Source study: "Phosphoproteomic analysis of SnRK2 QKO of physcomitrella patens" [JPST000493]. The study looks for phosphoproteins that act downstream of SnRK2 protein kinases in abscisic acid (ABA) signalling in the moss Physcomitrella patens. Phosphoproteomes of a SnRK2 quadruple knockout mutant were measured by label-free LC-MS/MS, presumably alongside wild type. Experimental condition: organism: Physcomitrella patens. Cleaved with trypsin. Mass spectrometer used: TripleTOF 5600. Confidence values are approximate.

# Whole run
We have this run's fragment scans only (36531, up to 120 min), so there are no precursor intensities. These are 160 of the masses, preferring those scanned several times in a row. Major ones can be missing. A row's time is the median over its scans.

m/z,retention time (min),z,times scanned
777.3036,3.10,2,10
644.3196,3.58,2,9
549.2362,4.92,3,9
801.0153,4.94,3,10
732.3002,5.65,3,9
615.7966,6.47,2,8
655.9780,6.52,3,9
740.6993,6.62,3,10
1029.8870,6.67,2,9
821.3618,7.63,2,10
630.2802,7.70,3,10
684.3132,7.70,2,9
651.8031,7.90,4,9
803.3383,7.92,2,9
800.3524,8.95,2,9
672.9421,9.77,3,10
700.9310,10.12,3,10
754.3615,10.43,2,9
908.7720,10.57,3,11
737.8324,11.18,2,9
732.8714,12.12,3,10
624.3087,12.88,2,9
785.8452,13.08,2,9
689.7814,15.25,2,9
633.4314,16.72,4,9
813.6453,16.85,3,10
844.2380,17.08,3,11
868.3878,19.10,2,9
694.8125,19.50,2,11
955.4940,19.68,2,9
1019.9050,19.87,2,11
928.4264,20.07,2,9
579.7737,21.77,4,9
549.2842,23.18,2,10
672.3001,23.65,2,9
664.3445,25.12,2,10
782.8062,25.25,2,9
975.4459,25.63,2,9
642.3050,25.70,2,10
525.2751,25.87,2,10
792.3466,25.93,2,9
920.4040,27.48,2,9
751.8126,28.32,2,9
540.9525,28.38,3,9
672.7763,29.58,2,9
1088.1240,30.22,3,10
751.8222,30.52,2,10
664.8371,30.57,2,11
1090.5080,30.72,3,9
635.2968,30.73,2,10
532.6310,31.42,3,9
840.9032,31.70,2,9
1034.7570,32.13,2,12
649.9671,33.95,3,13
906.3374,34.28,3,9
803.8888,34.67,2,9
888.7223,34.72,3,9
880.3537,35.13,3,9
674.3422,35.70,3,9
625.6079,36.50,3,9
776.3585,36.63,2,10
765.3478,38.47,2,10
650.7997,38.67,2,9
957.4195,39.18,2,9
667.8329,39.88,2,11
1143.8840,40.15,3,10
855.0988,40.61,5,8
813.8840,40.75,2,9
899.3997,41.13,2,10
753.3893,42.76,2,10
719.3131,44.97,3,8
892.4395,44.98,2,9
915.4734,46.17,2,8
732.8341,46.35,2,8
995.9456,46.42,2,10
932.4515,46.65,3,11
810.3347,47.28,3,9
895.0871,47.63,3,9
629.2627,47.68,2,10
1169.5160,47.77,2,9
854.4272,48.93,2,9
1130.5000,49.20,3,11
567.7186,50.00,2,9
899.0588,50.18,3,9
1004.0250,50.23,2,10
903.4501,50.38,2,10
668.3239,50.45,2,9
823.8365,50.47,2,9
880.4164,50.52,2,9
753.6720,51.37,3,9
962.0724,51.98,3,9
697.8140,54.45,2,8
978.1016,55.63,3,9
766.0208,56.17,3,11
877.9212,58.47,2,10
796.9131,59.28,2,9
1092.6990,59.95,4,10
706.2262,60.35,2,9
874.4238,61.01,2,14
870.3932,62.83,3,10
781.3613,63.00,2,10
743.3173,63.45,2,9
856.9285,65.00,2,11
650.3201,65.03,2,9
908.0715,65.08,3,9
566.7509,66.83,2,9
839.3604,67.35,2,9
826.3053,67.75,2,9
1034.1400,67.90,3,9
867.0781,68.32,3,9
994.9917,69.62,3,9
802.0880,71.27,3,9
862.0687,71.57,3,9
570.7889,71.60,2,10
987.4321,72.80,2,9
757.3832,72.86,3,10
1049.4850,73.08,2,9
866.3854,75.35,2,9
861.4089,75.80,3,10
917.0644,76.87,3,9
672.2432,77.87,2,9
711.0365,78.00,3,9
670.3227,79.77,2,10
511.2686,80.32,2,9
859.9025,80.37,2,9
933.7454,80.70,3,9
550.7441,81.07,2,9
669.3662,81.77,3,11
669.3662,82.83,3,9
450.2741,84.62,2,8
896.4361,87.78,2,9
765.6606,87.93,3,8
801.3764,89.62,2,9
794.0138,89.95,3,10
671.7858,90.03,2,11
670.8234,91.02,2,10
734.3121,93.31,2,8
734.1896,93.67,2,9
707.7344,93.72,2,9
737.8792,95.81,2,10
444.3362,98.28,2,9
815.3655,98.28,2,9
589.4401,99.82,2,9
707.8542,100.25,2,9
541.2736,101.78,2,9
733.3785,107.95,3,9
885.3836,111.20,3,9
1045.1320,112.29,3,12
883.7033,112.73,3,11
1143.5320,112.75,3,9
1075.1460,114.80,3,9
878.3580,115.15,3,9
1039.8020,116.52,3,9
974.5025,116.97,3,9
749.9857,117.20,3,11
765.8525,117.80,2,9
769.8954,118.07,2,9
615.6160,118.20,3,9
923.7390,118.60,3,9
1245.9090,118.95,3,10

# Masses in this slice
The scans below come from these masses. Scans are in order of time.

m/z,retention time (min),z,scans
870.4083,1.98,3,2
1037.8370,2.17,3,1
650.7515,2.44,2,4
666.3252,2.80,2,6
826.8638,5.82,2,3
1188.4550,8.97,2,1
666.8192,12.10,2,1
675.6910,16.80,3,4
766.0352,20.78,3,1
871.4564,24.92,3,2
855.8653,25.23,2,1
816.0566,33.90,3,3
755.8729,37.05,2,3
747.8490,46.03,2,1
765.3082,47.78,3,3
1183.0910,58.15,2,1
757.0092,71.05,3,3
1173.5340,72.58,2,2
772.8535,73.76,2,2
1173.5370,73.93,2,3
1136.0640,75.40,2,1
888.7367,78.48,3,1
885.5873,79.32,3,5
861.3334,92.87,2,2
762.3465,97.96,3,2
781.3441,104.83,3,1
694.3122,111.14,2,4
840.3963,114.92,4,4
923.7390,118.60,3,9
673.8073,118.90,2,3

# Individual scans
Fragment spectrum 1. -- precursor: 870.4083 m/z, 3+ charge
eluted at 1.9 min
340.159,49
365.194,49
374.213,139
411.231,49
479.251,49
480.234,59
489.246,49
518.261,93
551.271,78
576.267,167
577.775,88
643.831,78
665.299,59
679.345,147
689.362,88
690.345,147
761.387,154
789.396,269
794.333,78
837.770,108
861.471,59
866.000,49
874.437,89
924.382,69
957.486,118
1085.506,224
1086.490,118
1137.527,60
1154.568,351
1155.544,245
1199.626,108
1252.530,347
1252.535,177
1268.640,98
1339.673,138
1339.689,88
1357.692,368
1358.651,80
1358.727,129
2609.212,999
Annotated peaks: 340.159 -> b3+, 374.213 -> y3+, 479.251 -> b9++, 489.246 -> y4+, 576.267 -> y5+, 577.775 -> y11-H3PO4++, 643.831 -> b12++, 679.345 -> b13++, 689.362 -> y6+, 690.345 -> b6+, 789.396 -> b7+, 874.437 -> y8+, 957.486 -> b9+, 1154.568 -> y11-H3PO4+, 1199.626 -> b11+, 1252.530 -> y11+, 1268.640 -> b12-H2O+, 1339.673 -> b13-H2O+, 1357.692 -> b13+, 2609.212 -> p+
Proposed sequence: TTHVNHVPALESAPS[+79.9663]NGQLSDAQR (0.99)

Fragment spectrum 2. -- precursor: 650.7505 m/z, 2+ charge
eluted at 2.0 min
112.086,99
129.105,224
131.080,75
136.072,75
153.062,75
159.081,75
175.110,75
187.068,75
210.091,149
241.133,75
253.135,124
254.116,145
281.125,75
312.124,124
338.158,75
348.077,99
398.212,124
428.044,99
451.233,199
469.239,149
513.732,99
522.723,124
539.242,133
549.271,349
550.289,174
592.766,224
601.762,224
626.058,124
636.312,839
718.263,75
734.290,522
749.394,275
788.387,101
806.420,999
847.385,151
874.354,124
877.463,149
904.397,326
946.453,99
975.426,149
Annotated peaks: 112.086 -> immonium R-NH3, 131.080 -> a2+, 469.239 -> b6-H3PO4+, 522.723 -> y10-H3PO4++, 549.271 -> y5-H3PO4+, 601.762 -> p-H3PO4++, 636.312 -> y6-H3PO4+, 734.290 -> y6+, 749.394 -> y7-H3PO4+, 806.420 -> y8-H3PO4+, 847.385 -> y7+, 877.463 -> y9-H3PO4+, 904.397 -> y8+, 975.426 -> y9+
Proposed sequence: GTS[+79.9663]AGLSASFS[+79.9663]R (0.40); alternatively GTS[+79.9663]AGLSAS[+79.9663]FSR (0.30); alternatively GT[+79.9663]SAGLSASFS[+79.9663]R (0.15); alternatively GT[+79.9663]SAGLSAS[+79.9663]FSR (0.10)

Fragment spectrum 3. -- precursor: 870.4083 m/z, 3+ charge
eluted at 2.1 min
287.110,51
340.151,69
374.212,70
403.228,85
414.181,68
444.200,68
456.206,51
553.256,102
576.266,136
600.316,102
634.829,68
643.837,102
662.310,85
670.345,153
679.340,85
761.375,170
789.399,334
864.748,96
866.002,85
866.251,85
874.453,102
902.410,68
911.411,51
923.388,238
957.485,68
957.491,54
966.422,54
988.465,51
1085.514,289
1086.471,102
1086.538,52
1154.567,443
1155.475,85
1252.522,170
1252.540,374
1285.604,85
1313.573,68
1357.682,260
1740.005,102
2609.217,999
Same precursor as scan 1 and at about the same time. Shared peaks include scan 1's b9+, b12++, b13+, b13++, y3+, y5+, y8+ and y11+.
Annotated peaks: 374.212 -> y3+, 576.266 -> y5+, 600.316 -> b11++, 634.829 -> b12-H2O++, 643.837 -> b12++, 670.345 -> b13-H2O++, 679.340 -> b13++, 789.399 -> b7+, 864.748 -> p-NH3+++, 874.453 -> y8+, 902.410 -> y17-NH3++, 957.491 -> b9+, 988.465 -> y9+, 1086.538 -> y21-H3PO4++, 1154.567 -> y11-H3PO4+, 1155.475 -> y10+, 1252.540 -> y11+, 1357.682 -> b13+, 2609.217 -> p+
Proposed sequence: TTHVNHVPALESAPS[+79.9663]NGQLSDAQR (0.85)

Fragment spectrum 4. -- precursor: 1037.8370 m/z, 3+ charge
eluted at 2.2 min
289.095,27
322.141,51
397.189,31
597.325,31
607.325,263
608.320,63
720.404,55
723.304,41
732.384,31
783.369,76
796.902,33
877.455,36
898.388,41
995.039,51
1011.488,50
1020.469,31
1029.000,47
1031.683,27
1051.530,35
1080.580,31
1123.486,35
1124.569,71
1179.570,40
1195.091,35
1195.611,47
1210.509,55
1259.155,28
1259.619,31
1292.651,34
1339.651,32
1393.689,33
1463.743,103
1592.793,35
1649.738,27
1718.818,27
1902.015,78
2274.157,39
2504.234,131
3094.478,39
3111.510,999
Annotated peaks: 322.141 -> b3+, 723.304 -> b6+, 732.384 -> y13++, 783.369 -> y7+, 796.902 -> y14++, 898.388 -> y8+, 1011.488 -> y9+, 1123.486 -> b10+, 1124.569 -> y10+, 1195.091 -> y22++, 1210.509 -> b11+, 1463.743 -> y13+, 1592.793 -> y14+, 1902.015 -> y17+, 2274.157 -> y21+, 3111.510 -> p+
Proposed sequence: YASIC[+57.0215]QDN[+0.9840]GLSPIVEPEILLDGEHGIDR (0.75)

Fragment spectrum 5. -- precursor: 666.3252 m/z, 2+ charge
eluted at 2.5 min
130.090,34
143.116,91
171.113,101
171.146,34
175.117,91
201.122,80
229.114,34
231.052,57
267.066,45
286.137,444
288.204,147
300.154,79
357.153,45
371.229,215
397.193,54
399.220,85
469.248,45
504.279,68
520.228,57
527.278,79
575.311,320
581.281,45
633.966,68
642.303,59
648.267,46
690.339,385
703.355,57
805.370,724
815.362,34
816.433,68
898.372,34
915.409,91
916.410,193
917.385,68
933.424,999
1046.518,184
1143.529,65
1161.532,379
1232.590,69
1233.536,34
Annotated peaks: 143.116 -> a2+, 171.113 -> b2+, 175.117 -> y1+, 286.137 -> b3+, 288.204 -> y2+, 300.154 -> int ADI, 371.229 -> a4+, 399.220 -> b4+, 504.279 -> y4+, 527.278 -> b5+, 575.311 -> y5+, 581.281 -> y10++, 642.303 -> b6+, 690.339 -> y6+, 805.370 -> y7+, 898.372 -> b9-NH3+, 915.409 -> b9+, 916.410 -> y8-NH3+, 933.424 -> y8+, 1046.518 -> y9+, 1143.529 -> y10-H2O+, 1161.532 -> y10+, 1232.590 -> y11+
Proposed sequence: VADIQDDASELR (0.99)

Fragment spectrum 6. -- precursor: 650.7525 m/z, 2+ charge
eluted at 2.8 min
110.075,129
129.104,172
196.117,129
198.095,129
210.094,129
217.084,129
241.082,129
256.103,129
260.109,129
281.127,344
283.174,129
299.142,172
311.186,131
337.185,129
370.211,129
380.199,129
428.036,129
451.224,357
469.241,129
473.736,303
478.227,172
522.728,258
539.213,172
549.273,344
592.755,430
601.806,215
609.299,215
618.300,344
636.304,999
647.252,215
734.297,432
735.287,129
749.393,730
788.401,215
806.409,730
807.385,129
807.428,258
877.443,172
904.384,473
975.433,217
Annotated peaks: 469.241 -> b6-H3PO4+, 522.728 -> y10-H2O++, 549.273 -> y5-H3PO4+, 636.304 -> y6-H3PO4+, 647.252 -> y5+, 734.297 -> y6+, 749.393 -> y7-H3PO4+, 806.409 -> y8-H3PO4+, 877.443 -> y9-H3PO4+, 904.384 -> y8+, 975.433 -> y9+
Proposed sequence: GT[+79.9663]SAGLSASFS[+79.9663]R (0.35); alternatively GTS[+79.9663]AGLSASFS[+79.9663]R (0.30); alternatively GT[+79.9663]SAGLSAS[+79.9663]FSR (0.10); alternatively GTS[+79.9663]AGLSAS[+79.9663]FSR (0.10)

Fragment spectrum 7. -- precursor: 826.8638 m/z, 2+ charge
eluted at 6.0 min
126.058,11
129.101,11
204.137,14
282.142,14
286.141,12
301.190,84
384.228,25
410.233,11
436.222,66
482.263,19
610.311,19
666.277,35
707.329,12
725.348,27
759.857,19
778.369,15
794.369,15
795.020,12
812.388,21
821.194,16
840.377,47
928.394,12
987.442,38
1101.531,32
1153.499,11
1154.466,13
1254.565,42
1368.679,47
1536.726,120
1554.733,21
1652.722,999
Annotated peaks: 129.101 -> y1-H2O+, 204.137 -> y2+, 282.142 -> b3+, 286.141 -> int PST, 301.190 -> y3+, 384.228 -> y4-H3PO4+, 482.263 -> b5+, 610.311 -> b6+, 666.277 -> y6+, 707.329 -> b7-H2O+, 725.348 -> b7+, 840.377 -> b8+, 928.394 -> y8+, 987.442 -> b9+, 1153.499 -> b11-H2O+, 1254.565 -> b12-H3PO4+, 1652.722 -> p+
Proposed sequence: PPSTVQDDFPST[+79.9663]PGK (0.85); alternatively PPSTVQDDFPS[+79.9663]TPGK (0.15)

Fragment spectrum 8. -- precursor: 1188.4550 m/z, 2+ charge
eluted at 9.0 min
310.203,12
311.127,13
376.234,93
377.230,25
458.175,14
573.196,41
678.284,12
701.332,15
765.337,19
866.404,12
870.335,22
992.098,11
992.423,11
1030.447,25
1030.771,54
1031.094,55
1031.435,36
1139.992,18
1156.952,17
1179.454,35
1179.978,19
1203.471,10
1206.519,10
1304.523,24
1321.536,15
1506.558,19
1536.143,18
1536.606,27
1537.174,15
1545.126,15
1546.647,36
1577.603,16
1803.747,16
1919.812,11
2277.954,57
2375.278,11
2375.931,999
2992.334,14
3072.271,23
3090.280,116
Annotated peaks: 458.175 -> b3+, 573.196 -> b4+, 701.332 -> y8-CH4SO+, 765.337 -> y8+, 870.335 -> b7+, 1179.454 -> p-H2O++, 1203.471 -> y12+, 1304.523 -> y13+, 1577.603 -> y16+, 1803.747 -> y18+
Proposed sequence: FYM[+15.9949]DPEASDTGS[+79.9663]LTSGM[+15.9949]GGANR (0.45); alternatively FYM[+15.9949]DPEASDTGSLT[+79.9663]SGM[+15.9949]GGANR (0.40); alternatively FYM[+15.9949]DPEASDTGSLTS[+79.9663]GM[+15.9949]GGANR (0.05)

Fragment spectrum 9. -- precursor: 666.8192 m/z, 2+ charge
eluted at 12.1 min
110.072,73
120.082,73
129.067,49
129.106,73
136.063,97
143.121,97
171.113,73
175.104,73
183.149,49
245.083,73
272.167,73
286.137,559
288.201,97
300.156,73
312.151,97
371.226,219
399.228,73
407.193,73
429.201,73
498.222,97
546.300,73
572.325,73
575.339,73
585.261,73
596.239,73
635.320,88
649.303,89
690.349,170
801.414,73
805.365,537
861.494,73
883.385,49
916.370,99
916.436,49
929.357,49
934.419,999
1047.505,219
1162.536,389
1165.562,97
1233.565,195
Compared with scan 5, this peptide measures about 0.99 Da heavier. Recurring here: that scan's b2+, b3+, b4+, y2+, y6+ and y7+. Moved by the same mass: that scan's y8+ to 934.419, y9+ to 1047.505, y10+ to 1162.536, y11+ to 1233.565.
Annotated peaks: 143.121 -> a2+, 171.113 -> b2+, 286.137 -> b3+, 288.201 -> y2+, 300.156 -> int ADI, 399.228 -> b4+, 429.201 -> int ADIQ[+0.9840], 690.349 -> y6+, 805.365 -> y7+, 934.419 -> y8+, 1047.505 -> y9+, 1162.536 -> y10+, 1233.565 -> y11+
Proposed sequence: VADIQ[+0.9840]DDASELR (0.99)

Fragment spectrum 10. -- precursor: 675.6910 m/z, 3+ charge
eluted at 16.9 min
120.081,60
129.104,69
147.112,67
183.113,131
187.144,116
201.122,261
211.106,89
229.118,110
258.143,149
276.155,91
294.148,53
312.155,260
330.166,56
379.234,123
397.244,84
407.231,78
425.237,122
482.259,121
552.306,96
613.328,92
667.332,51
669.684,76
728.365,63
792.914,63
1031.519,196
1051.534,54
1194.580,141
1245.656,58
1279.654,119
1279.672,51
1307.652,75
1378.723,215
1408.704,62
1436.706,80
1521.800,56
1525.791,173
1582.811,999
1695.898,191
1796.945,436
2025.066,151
Annotated peaks: 120.081 -> immonium F, 129.104 -> y1-H2O+, 147.112 -> y1+, 201.122 -> a2+, 211.106 -> b2-H2O+, 229.118 -> b2+, 258.143 -> y2-H2O+, 276.155 -> y2+, 312.155 -> b3-H2O+, 330.166 -> b3+, 425.237 -> b4-H2O+, 482.259 -> b5-H2O+, 552.306 -> y4+, 667.332 -> y5+, 669.684 -> p-H2O+++, 1051.534 -> y8+, 1279.654 -> y10+, 1378.723 -> y11+, 1525.791 -> y12+, 1582.811 -> y13+, 1695.898 -> y14+, 1796.945 -> y15+, 2025.066 -> p+
Proposed sequence: Q[+0.9840]VTLGFVDLLRDDYIEK (0.99)

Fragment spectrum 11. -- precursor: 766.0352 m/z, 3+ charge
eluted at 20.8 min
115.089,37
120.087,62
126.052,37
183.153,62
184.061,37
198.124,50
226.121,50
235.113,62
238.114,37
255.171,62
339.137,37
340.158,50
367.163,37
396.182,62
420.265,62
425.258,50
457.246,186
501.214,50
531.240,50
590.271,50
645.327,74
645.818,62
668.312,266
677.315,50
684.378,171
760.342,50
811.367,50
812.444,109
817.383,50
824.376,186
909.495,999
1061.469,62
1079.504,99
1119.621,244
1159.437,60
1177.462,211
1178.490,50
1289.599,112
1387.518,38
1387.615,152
Annotated peaks: 198.124 -> int PQ-CO, 226.121 -> int PQ, 235.113 -> b4++, 457.246 -> y5+, 645.327 -> b13-H3PO4++, 684.378 -> y8+, 812.444 -> y9+, 824.376 -> b8-H3PO4+, 909.495 -> y10+, 1079.504 -> b11-H3PO4+, 1119.621 -> y12+, 1159.437 -> b11-H2O+, 1177.462 -> b11+, 1387.615 -> b13+
Proposed sequence: FSPHTNS[+79.9663]APSAPLPQGGIGGPAR (0.50); alternatively FS[+79.9663]PHTNSAPSAPLPQGGIGGPAR (0.25); alternatively FSPHT[+79.9663]NSAPSAPLPQGGIGGPAR (0.10)

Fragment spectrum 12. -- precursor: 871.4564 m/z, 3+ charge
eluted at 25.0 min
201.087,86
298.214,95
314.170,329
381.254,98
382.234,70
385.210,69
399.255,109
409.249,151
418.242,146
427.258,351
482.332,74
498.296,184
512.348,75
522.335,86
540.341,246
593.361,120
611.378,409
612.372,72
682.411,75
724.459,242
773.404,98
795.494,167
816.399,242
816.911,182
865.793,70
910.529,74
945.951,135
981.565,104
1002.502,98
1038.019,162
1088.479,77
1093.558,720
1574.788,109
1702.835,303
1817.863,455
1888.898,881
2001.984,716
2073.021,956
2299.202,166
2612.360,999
Annotated peaks: 201.087 -> b2+, 298.214 -> int ALL, 314.170 -> b3+, 385.210 -> int EALA, 409.249 -> b4-H2O+, 418.242 -> y4+, 427.258 -> b4+, 512.348 -> a5+, 522.335 -> b5-H2O+, 540.341 -> b5+, 593.361 -> b6-H2O+, 611.378 -> b6+, 724.459 -> b7+, 795.494 -> b8+, 816.399 -> y16++, 865.793 -> p-NH3+++, 910.529 -> b9+, 981.565 -> b10+, 1088.479 -> y10-NH3+, 1093.558 -> y22++, 1574.788 -> y15+, 1702.835 -> y17+, 1817.863 -> y18+, 1888.898 -> y19+, 2001.984 -> y20+, 2073.021 -> y21+, 2299.202 -> y23+, 2612.360 -> p+
Proposed sequence: EALLLAIADAGGVEALASEREDATAR (0.90)

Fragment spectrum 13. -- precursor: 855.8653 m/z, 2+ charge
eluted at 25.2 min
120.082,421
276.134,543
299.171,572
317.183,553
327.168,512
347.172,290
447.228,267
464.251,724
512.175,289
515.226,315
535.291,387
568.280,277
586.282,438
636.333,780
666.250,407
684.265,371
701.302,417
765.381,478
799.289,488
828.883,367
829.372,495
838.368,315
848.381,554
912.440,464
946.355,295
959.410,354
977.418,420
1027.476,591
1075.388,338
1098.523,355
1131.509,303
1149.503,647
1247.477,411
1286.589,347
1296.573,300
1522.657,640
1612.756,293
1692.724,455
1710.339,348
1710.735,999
Annotated peaks: 120.082 -> immonium F, 276.134 -> int FQ, 299.171 -> y3-H2O+, 317.183 -> y3+, 327.168 -> b4-H3PO4+, 347.172 -> int AFQ, 447.228 -> y4-NH3+, 464.251 -> y4+, 512.175 -> b5+, 535.291 -> y5+, 586.282 -> b7-H3PO4+, 636.333 -> y6+, 666.250 -> b7-H2O+, 684.265 -> b7+, 701.302 -> b8-H3PO4+, 765.381 -> y7+, 799.289 -> b8+, 848.381 -> b9-H3PO4+, 912.440 -> y8+, 946.355 -> b9+, 977.418 -> b10-H3PO4+, 1027.476 -> y9+, 1075.388 -> b10+, 1098.523 -> y10+, 1149.503 -> b12-H3PO4+, 1247.477 -> b12+, 1286.589 -> y12+, 1296.573 -> b13-H3PO4+, 1710.735 -> p+
Proposed sequence: S[+79.9663]VSASTADFETAFQGL (0.80); alternatively SVS[+79.9663]ASTADFETAFQGL (0.15)

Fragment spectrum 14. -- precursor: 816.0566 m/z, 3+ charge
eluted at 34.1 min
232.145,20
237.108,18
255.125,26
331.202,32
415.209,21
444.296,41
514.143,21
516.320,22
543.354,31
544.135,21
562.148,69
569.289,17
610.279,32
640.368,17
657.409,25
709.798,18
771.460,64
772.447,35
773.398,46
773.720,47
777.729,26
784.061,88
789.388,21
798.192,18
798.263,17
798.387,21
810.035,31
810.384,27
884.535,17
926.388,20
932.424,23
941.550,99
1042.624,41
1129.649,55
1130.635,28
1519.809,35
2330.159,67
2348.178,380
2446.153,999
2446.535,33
Annotated peaks: 232.145 -> y2+, 331.202 -> y3+, 415.209 -> b8-H3PO4++, 444.296 -> y4+, 543.354 -> y5+, 569.289 -> b5-NH3+, 610.279 -> b12-H3PO4++, 640.368 -> y6-NH3+, 657.409 -> y6+, 771.460 -> y7+, 789.388 -> b16-H3PO4++, 810.035 -> p-H2O+++, 810.384 -> p-NH3+++, 884.535 -> y8+, 941.550 -> y9+, 1042.624 -> y10+, 1129.649 -> y11+, 1519.809 -> y15+, 2446.153 -> p+
Proposed sequence: RRGESSSS[+79.9663]GGFESTGLNNVIVGR (0.30); alternatively RRGESS[+79.9663]SSGGFESTGLNNVIVGR (0.25); alternatively RRGESSS[+79.9663]SGGFESTGLNNVIVGR (0.20); alternatively RRGES[+79.9663]SSSGGFESTGLNNVIVGR (0.10)

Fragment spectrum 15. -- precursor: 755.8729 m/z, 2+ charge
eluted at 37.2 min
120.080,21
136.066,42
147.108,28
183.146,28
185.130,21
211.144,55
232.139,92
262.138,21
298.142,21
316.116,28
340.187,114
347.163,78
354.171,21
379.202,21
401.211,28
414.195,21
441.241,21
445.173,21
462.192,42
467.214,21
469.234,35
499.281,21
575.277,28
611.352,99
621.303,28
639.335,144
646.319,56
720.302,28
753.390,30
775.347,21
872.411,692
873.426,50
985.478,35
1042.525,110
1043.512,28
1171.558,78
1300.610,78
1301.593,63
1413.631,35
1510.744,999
Annotated peaks: 183.146 -> a2+, 185.130 -> int AI, 211.144 -> b2+, 232.139 -> y2+, 298.142 -> int PEA, 316.116 -> int EEG, 340.187 -> b3+, 347.163 -> y3+, 445.173 -> y4-NH3+, 462.192 -> y4+, 469.234 -> b4+, 575.277 -> y5+, 639.335 -> b6+, 646.319 -> y6+, 775.347 -> y7+, 872.411 -> y8+, 985.478 -> y9+, 1042.525 -> y10+, 1171.558 -> y11+, 1300.610 -> y12+, 1510.744 -> p+
Proposed sequence: PLEEGLPEAIDDGR (0.99)

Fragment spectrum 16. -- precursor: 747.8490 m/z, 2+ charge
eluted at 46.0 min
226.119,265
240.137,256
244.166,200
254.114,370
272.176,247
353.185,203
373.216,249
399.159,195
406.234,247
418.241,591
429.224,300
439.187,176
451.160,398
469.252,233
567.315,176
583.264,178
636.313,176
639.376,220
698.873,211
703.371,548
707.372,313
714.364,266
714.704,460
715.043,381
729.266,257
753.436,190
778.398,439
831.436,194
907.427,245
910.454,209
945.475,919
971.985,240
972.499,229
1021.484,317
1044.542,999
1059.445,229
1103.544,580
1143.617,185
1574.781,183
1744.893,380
Annotated peaks: 254.114 -> b3-H3PO4+, 353.185 -> b4-H3PO4+, 451.160 -> b4+, 698.873 -> p-H3PO4++, 703.371 -> y7+, 831.436 -> y8+, 945.475 -> y9+, 1044.542 -> y10+, 1143.617 -> y11+
Proposed sequence: [+42.0106]-AS[+79.9663]AVVNQSEAAAVR (0.90)

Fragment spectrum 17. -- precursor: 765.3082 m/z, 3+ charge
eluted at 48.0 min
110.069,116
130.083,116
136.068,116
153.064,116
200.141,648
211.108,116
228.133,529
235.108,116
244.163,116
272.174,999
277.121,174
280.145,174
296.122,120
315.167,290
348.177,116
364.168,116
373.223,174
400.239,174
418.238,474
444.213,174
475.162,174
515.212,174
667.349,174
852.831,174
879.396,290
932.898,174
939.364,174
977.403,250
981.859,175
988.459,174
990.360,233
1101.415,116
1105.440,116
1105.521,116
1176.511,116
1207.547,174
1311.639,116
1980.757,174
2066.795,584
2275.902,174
Annotated peaks: 110.069 -> immonium H, 200.141 -> a2+, 211.108 -> b2-NH3+, 228.133 -> b2+, 235.108 -> int FS, 272.174 -> y2+, 277.121 -> int EF, 315.167 -> b3+, 373.223 -> y3+, 444.213 -> b4+, 879.396 -> y9-H3PO4+, 977.403 -> y9+, 981.859 -> y17-NH3++, 990.360 -> y17++, 2066.795 -> y18+
Proposed sequence: NLSEFSM[+15.9949]FTEDGGEGHS[+79.9663]TPR (0.60); alternatively NLSEFSM[+15.9949]FTEDGGEGHST[+79.9663]PR (0.25)

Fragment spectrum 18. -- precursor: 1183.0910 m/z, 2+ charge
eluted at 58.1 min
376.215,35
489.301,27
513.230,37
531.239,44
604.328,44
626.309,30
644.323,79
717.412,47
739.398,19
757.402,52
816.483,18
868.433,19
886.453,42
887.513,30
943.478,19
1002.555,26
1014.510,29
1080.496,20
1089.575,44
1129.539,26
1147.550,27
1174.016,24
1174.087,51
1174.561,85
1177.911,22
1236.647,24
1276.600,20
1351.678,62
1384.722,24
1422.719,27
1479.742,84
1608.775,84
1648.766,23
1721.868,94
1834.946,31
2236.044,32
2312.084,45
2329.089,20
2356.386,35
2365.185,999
Annotated peaks: 376.215 -> y3+, 489.301 -> y4+, 513.230 -> b6-H2O+, 531.239 -> b6+, 604.328 -> y5+, 626.309 -> b7-H2O+, 644.323 -> b7+, 717.412 -> y6+, 739.398 -> b8-H2O+, 757.402 -> b8+, 816.483 -> y7+, 868.433 -> b9-H2O+, 886.453 -> b9+, 887.513 -> y8+, 943.478 -> b10+, 1002.555 -> y9+, 1014.510 -> b11+, 1089.575 -> y10+, 1129.539 -> b12+, 1174.087 -> p-H2O++, 1174.561 -> p-NH3++, 1236.647 -> y11+, 1276.600 -> b13+, 1351.678 -> y12+, 1422.719 -> y13+, 1479.742 -> y14+, 1608.775 -> y15+, 1648.766 -> b17+, 1721.868 -> y16+, 1834.946 -> y17+, 2365.185 -> p+
Proposed sequence: SDLGSAIIEGADFSDAVLDLTQK (0.99)

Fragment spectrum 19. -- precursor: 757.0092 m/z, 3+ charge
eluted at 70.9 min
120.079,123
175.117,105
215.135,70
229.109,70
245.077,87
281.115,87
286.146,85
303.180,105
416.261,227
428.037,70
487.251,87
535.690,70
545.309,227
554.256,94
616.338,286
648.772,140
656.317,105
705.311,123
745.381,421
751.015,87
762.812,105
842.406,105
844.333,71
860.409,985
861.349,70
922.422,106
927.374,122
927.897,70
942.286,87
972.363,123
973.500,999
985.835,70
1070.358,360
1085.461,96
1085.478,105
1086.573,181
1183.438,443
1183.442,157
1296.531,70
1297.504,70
Annotated peaks: 120.079 -> immonium F, 175.117 -> y1+, 245.077 -> int DE, 286.146 -> y2-NH3+, 303.180 -> y2+, 416.261 -> y3+, 487.251 -> y8++, 535.690 -> b10++, 545.309 -> y4+, 616.338 -> y5+, 648.772 -> b12++, 656.317 -> b13-H3PO4++, 705.311 -> b13++, 745.381 -> y6+, 751.015 -> p-H2O+++, 762.812 -> b14++, 842.406 -> y7-H2O+, 844.333 -> b9-H3PO4+, 860.409 -> y7+, 927.374 -> b17++, 942.286 -> b9+, 972.363 -> b10-H3PO4+, 973.500 -> y8+, 1070.358 -> b10+, 1085.461 -> b11-H3PO4+, 1086.573 -> y9+, 1183.442 -> b11+, 1296.531 -> b12+
Proposed sequence: SFS[+79.9663]SHGSGDQLIIDEAELQR (0.30); alternatively SFSS[+79.9663]HGSGDQLIIDEAELQR (0.30); alternatively SFSSHGS[+79.9663]GDQLIIDEAELQR (0.20); alternatively S[+79.9663]FSSHGSGDQLIIDEAELQR (0.20)

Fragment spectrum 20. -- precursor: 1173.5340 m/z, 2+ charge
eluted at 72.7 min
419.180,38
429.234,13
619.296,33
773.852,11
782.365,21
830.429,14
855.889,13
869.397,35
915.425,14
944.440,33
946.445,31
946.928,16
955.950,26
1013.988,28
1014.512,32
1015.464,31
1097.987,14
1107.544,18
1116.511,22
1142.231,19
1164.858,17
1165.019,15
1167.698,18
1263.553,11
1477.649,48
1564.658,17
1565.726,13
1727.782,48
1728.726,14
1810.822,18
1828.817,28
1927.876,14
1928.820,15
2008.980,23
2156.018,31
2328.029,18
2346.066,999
Annotated peaks: 419.180 -> y4+, 429.234 -> int LDTV, 619.296 -> y6+, 773.852 -> b14-H2O++, 782.365 -> y7+, 855.889 -> b15-NH3++, 869.397 -> y8+, 944.440 -> b8+, 955.950 -> b17-NH3++, 1013.988 -> b18++, 1015.464 -> b9+, 1116.511 -> b10+, 1165.019 -> p-NH3++, 1263.553 -> b11+, 1727.782 -> b15+, 1810.822 -> b16-H2O+, 1828.817 -> b16+, 1927.876 -> b17+, 2008.980 -> b18-H2O+, 2156.018 -> b19+, 2346.066 -> p+
Proposed sequence: ERLDTVDDATM[+15.9949]TLSYTVVEGD (0.99)

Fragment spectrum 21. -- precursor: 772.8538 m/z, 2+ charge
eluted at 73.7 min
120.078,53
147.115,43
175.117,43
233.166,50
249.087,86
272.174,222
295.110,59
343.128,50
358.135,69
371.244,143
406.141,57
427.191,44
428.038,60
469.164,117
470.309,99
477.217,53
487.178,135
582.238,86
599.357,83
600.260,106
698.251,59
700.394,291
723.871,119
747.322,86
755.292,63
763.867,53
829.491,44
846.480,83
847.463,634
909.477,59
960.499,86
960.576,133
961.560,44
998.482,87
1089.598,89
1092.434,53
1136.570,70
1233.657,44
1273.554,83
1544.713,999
Annotated peaks: 120.078 -> immonium F, 175.117 -> y1+, 272.174 -> y2+, 358.135 -> b5-H3PO4+, 371.244 -> y3+, 470.309 -> y4+, 487.178 -> b6-H3PO4+, 599.357 -> y5+, 600.260 -> b7-H3PO4+, 698.251 -> b7+, 700.394 -> y6+, 723.871 -> p-H3PO4++, 747.322 -> b8-H3PO4+, 763.867 -> p-H2O++, 847.463 -> y7+, 960.576 -> y8+, 1089.598 -> y9+, 1233.657 -> y11+, 1273.554 -> b12+, 1544.713 -> p+
Proposed sequence: S[+79.9663]GSGSEIFTEVVPR (0.45); alternatively SGS[+79.9663]GSEIFTEVVPR (0.40); alternatively SGSGS[+79.9663]EIFTEVVPR (0.10)

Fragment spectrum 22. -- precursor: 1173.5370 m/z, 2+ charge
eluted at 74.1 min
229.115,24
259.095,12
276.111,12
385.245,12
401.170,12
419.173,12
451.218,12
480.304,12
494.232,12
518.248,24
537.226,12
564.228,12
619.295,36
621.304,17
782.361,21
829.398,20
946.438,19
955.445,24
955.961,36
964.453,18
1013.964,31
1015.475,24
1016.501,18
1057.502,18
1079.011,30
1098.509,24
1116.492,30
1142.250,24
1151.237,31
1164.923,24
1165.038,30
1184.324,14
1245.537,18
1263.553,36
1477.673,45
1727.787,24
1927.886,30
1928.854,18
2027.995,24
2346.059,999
The same precursor as scan 20. Recurring here: that scan's b9+, b11+, b15+, b17+, y4+, y6+ and y7+.
Annotated peaks: 401.170 -> y4-H2O+, 419.173 -> y4+, 451.218 -> int SYTV, 518.248 -> y5+, 619.295 -> y6+, 782.361 -> y7+, 829.398 -> b7+, 955.445 -> b17-H2O++, 964.453 -> b17++, 1015.475 -> b9+, 1098.509 -> b10-H2O+, 1165.038 -> p-NH3++, 1245.537 -> b11-H2O+, 1263.553 -> b11+, 1477.673 -> b13+, 1727.787 -> b15+, 1927.886 -> b17+, 2346.059 -> p+
Proposed sequence: ERLDTVDDATM[+15.9949]TLSYTVVEGD (0.90)

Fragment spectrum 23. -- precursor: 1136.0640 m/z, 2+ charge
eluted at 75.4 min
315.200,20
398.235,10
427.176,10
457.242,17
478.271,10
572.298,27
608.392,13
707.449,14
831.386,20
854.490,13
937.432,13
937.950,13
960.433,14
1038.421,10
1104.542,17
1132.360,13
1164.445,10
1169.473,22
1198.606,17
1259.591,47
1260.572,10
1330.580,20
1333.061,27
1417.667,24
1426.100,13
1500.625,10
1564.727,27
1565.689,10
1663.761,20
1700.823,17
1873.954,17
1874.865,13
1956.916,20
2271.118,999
Annotated peaks: 315.200 -> y3+, 398.235 -> b4+, 478.271 -> b5-NH3+, 572.298 -> y6+, 707.449 -> b7+, 831.386 -> y9+, 854.490 -> b8+, 937.432 -> y19++, 960.433 -> y10+, 1198.606 -> b12+, 1259.591 -> y13+, 1417.667 -> y15+, 1663.761 -> y17+, 1956.916 -> b20+, 2271.118 -> p+
Proposed sequence: LGINPIVM[+15.9949]SAGELESGN[+0.9840]AGEPAK (0.85)

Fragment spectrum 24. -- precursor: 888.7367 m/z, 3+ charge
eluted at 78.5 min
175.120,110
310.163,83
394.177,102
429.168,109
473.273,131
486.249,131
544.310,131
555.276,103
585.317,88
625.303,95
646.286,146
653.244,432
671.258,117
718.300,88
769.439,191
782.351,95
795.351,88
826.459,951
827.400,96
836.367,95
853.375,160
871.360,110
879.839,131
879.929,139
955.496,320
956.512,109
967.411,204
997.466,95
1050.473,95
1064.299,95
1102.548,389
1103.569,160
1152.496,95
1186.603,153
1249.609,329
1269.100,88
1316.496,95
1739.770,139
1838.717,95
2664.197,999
Annotated peaks: 175.120 -> y1+, 394.177 -> int VM[+15.9949]F, 486.249 -> b4-H3PO4+, 544.310 -> y5+, 625.303 -> y11++, 646.286 -> int PQAFSD, 653.244 -> b5-H2O+, 671.258 -> b5+, 769.439 -> y7+, 826.459 -> y8+, 955.496 -> y9+, 967.411 -> b8+, 997.466 -> y18++, 1050.473 -> b9-CH4SO+, 1102.548 -> y10+, 1249.609 -> y11+, 1838.717 -> b15+, 2664.197 -> p+
Proposed sequence: M[+15.9949]RS[+79.9663]LSPQAFSDVM[+15.9949]FEGPQAGQIR (0.75); alternatively M[+15.9949]RSLS[+79.9663]PQAFSDVM[+15.9949]FEGPQAGQIR (0.15)

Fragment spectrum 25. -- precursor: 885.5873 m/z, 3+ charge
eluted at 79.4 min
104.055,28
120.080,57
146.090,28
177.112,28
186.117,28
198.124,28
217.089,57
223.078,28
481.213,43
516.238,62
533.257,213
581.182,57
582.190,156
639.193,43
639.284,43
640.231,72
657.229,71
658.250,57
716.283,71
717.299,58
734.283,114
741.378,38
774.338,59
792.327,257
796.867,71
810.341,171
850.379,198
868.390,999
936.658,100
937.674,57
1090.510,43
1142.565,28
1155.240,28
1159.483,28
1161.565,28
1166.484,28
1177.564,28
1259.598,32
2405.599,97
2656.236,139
Annotated peaks: no assignments
Proposed sequence: no peptide assigned

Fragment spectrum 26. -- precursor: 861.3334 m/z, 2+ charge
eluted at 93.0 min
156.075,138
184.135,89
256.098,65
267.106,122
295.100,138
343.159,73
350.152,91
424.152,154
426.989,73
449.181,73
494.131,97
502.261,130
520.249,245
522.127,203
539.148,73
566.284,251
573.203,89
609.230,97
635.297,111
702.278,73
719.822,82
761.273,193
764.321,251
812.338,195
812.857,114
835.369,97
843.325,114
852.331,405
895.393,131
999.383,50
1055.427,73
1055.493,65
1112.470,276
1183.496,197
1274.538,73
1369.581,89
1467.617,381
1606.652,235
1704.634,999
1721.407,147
Annotated peaks: 156.075 -> y1+, 343.159 -> int DGIG, 350.152 -> y3+, 522.127 -> b5-NH3+, 539.148 -> b5+, 635.297 -> y6+, 764.321 -> y7+, 812.338 -> p-H3PO4++, 835.369 -> y8+, 852.331 -> p-H2O++, 1112.470 -> y11+, 1183.496 -> y12+, 1274.538 -> b14-H3PO4+, 1369.581 -> y14+
Proposed sequence: QGS[+79.9663]GEAGGYAEDGIGHH (0.99)

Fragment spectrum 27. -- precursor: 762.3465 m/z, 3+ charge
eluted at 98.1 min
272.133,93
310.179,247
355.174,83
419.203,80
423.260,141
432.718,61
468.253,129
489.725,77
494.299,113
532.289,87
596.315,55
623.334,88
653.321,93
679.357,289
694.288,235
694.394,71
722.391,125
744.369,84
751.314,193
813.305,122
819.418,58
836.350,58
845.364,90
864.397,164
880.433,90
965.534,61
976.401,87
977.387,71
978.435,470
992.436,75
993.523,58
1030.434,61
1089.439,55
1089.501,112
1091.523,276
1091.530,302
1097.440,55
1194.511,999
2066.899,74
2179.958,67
Annotated peaks: 272.133 -> b2+, 355.174 -> b3-H3PO4+, 468.253 -> b4-H3PO4+, 489.725 -> b8++, 596.315 -> b5-H3PO4+, 694.288 -> b5+, 751.314 -> b6+, 836.350 -> y7+, 864.397 -> b7+, 978.435 -> b8+, 1091.523 -> b9+, 1097.440 -> y9+, 1194.511 -> y10+, 2066.899 -> b17+, 2179.958 -> b18+
Proposed sequence: RDT[+79.9663]LQGINLPNFDSDHYIS (0.99)

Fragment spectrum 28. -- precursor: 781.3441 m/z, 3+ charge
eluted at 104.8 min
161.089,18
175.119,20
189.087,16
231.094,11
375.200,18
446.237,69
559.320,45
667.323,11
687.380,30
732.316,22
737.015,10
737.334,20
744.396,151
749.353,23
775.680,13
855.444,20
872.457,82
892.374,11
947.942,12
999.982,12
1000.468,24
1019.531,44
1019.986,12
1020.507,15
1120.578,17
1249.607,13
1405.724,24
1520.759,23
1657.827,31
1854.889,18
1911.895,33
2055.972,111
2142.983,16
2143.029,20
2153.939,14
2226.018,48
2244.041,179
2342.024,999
Annotated peaks: 161.089 -> a2+, 175.119 -> y1+, 189.087 -> b2+, 375.200 -> y3+, 446.237 -> y4+, 559.320 -> y5+, 687.380 -> y6+, 744.396 -> y7+, 775.680 -> p-NH3+++, 855.444 -> y8-NH3+, 872.457 -> y8+, 999.982 -> y18-H3PO4++, 1019.531 -> y9+, 1120.578 -> y10+, 1249.607 -> y11+, 1405.724 -> y12+, 1520.759 -> y13+, 1657.827 -> y14+, 1854.889 -> y16-H3PO4+, 1911.895 -> y17-H3PO4+, 2055.972 -> y19-H3PO4+, 2142.983 -> y20-H3PO4+, 2153.939 -> y19+, 2342.024 -> p+
Proposed sequence: TSGSGS[+79.9663]QHDRETFQGQIAAER (0.60); alternatively TSGS[+79.9663]GSQHDRETFQGQIAAER (0.40)

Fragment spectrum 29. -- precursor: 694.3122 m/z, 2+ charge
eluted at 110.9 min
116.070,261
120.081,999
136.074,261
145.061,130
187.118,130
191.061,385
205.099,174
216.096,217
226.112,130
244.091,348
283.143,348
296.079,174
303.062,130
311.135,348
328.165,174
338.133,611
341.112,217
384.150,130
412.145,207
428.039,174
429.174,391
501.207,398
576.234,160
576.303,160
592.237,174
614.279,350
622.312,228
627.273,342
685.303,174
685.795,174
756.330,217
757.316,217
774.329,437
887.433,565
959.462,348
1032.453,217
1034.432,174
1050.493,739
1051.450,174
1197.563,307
Annotated peaks: 120.081 -> immonium F, 136.074 -> immonium Y, 145.061 -> a2+, 205.099 -> int FG, 216.096 -> a3+, 244.091 -> b3+, 283.143 -> int ANP, 338.133 -> y3+, 412.145 -> b5-NH3+, 429.174 -> b5+, 501.207 -> y4+, 614.279 -> y5+, 627.273 -> b7+, 685.303 -> p-H2O++, 685.795 -> p-NH3++, 756.330 -> b8-H2O+, 757.316 -> b8-NH3+, 774.329 -> b8+, 887.433 -> b9+, 959.462 -> y8+, 1050.493 -> b10+, 1197.563 -> b11+
Proposed sequence: DGAANPTFLYFGD (0.99)

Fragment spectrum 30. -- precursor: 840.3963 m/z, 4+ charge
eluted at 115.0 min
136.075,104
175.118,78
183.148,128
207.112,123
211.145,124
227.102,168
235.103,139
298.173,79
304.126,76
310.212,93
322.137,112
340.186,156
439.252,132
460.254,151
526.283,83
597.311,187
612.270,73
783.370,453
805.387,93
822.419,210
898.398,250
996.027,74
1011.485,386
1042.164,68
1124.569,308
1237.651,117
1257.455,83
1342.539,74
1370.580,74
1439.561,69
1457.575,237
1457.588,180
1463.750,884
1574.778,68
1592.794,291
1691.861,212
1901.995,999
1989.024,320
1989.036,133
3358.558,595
Annotated peaks: 136.075 -> immonium Y, 175.118 -> y1+, 183.148 -> int PI-CO, 207.112 -> a2+, 211.145 -> int PI, 227.102 -> int EP, 235.103 -> b2+, 304.126 -> b3-H2O+, 310.212 -> int PIV, 322.137 -> b3+, 340.186 -> int PEI, 439.252 -> int PIVE, 460.254 -> y4+, 597.311 -> y5+, 783.370 -> y7+, 898.398 -> y8+, 1011.485 -> y9+, 1042.164 -> y26+++, 1124.569 -> y10+, 1237.651 -> y11+, 1257.455 -> b9+, 1439.561 -> b11-H2O+, 1457.575 -> b11+, 1463.750 -> y13+, 1574.778 -> y14-H2O+, 1592.794 -> y14+, 1691.861 -> y15+, 1901.995 -> y17+, 1989.024 -> y18+, 3358.558 -> p+
Proposed sequence: YASIC[+305.0682]QDNGLSPIVEPEILLDGEHGIDR (0.80)

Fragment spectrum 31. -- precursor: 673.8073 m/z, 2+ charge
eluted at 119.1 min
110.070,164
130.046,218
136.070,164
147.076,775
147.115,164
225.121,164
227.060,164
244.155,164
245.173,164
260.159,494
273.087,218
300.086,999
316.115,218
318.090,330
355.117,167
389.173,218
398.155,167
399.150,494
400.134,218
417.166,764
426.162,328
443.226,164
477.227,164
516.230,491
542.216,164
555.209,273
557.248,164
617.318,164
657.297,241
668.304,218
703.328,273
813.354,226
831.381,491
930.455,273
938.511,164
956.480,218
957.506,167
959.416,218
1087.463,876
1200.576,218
Annotated peaks: 147.076 -> y1+, 260.159 -> y2+, 300.086 -> b3-H2O+, 316.115 -> int DAE, 318.090 -> b3+, 399.150 -> b4-H2O+, 417.166 -> b4+, 516.230 -> b5+, 557.248 -> y5-H2O+, 703.328 -> y6+, 831.381 -> y7+, 930.455 -> y8+, 1087.463 -> b10+
Proposed sequence: DDSVVQQDAELQ (0.99)

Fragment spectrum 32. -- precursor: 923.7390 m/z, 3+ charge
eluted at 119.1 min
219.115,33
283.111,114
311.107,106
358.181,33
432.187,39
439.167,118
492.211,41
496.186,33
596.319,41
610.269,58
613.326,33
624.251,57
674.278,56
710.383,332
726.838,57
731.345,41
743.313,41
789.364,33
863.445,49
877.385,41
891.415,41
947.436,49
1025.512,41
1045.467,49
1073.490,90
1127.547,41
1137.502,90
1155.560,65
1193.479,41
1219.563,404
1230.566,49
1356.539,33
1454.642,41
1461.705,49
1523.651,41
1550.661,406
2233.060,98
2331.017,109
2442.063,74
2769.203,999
Annotated peaks: 283.111 -> a2+, 311.107 -> b2+, 432.187 -> b4-CH4SO+, 439.167 -> b3+, 496.186 -> b4+, 610.269 -> b12++, 613.326 -> y7+, 624.251 -> b6+, 710.383 -> y8+, 726.838 -> y16-H3PO4++, 877.385 -> y9+, 1073.490 -> y22++, 1137.502 -> y24++, 1155.560 -> b12-CH4SO+, 1193.479 -> y13+, 1219.563 -> b12+, 1356.539 -> y14+, 1550.661 -> y16+, 2233.060 -> y25-H3PO4+, 2331.017 -> y25+, 2442.063 -> y26-NH3+, 2769.203 -> p+
Proposed sequence: M[+15.9949]YQGGAGGERPVPPYGGSDS[+79.9663]PPSGAGPK (0.85)

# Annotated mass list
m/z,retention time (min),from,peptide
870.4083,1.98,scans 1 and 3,TTHVNHVPALESAPS[+79.9663]NGQLSDAQR
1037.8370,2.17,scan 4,YASIC[+57.0215]QDN[+0.9840]GLSPIVEPEILLDGEHGIDR (uncertain)
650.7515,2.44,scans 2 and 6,GTS[+79.9663]AGLSASFS[+79.9663]R (site uncertain)
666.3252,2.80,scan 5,VADIQDDASELR
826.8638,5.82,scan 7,PPSTVQDDFPST[+79.9663]PGK (site uncertain)
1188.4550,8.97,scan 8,FYM[+15.9949]DPEASDTGS[+79.9663]LTSGM[+15.9949]GGANR (site uncertain)
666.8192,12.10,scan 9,VADIQ[+0.9840]DDASELR
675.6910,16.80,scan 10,Q[+0.9840]VTLGFVDLLRDDYIEK
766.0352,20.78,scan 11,FSPHTNS[+79.9663]APSAPLPQGGIGGPAR (site uncertain)
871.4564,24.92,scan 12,EALLLAIADAGGVEALASEREDATAR
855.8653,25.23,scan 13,S[+79.9663]VSASTADFETAFQGL (site uncertain)
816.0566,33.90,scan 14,RRGESSSS[+79.9663]GGFESTGLNNVIVGR (site uncertain)
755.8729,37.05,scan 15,PLEEGLPEAIDDGR
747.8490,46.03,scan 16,[+42.0106]-AS[+79.9663]AVVNQSEAAAVR
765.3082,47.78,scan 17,NLSEFSM[+15.9949]FTEDGGEGHS[+79.9663]TPR (site uncertain)
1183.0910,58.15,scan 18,SDLGSAIIEGADFSDAVLDLTQK
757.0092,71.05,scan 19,SFS[+79.9663]SHGSGDQLIIDEAELQR (site uncertain)
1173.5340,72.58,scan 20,ERLDTVDDATM[+15.9949]TLSYTVVEGD
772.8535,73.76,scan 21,S[+79.9663]GSGSEIFTEVVPR (site uncertain)
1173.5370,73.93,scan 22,ERLDTVDDATM[+15.9949]TLSYTVVEGD
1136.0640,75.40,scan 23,LGINPIVM[+15.9949]SAGELESGN[+0.9840]AGEPAK
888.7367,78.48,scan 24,M[+15.9949]RS[+79.9663]LSPQAFSDVM[+15.9949]FEGPQAGQIR (site uncertain)
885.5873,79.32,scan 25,unknown
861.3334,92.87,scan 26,QGS[+79.9663]GEAGGYAEDGIGHH
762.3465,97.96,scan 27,RDT[+79.9663]LQGINLPNFDSDHYIS
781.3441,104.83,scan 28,TSGSGS[+79.9663]QHDRETFQGQIAAER (site uncertain)
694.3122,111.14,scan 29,DGAANPTFLYFGD
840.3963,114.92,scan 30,YASIC[+305.0682]QDNGLSPIVEPEILLDGEHGIDR (uncertain)
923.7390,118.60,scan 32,M[+15.9949]YQGGAGGERPVPPYGGSDS[+79.9663]PPSGAGPK
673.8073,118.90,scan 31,DDSVVQQDAELQ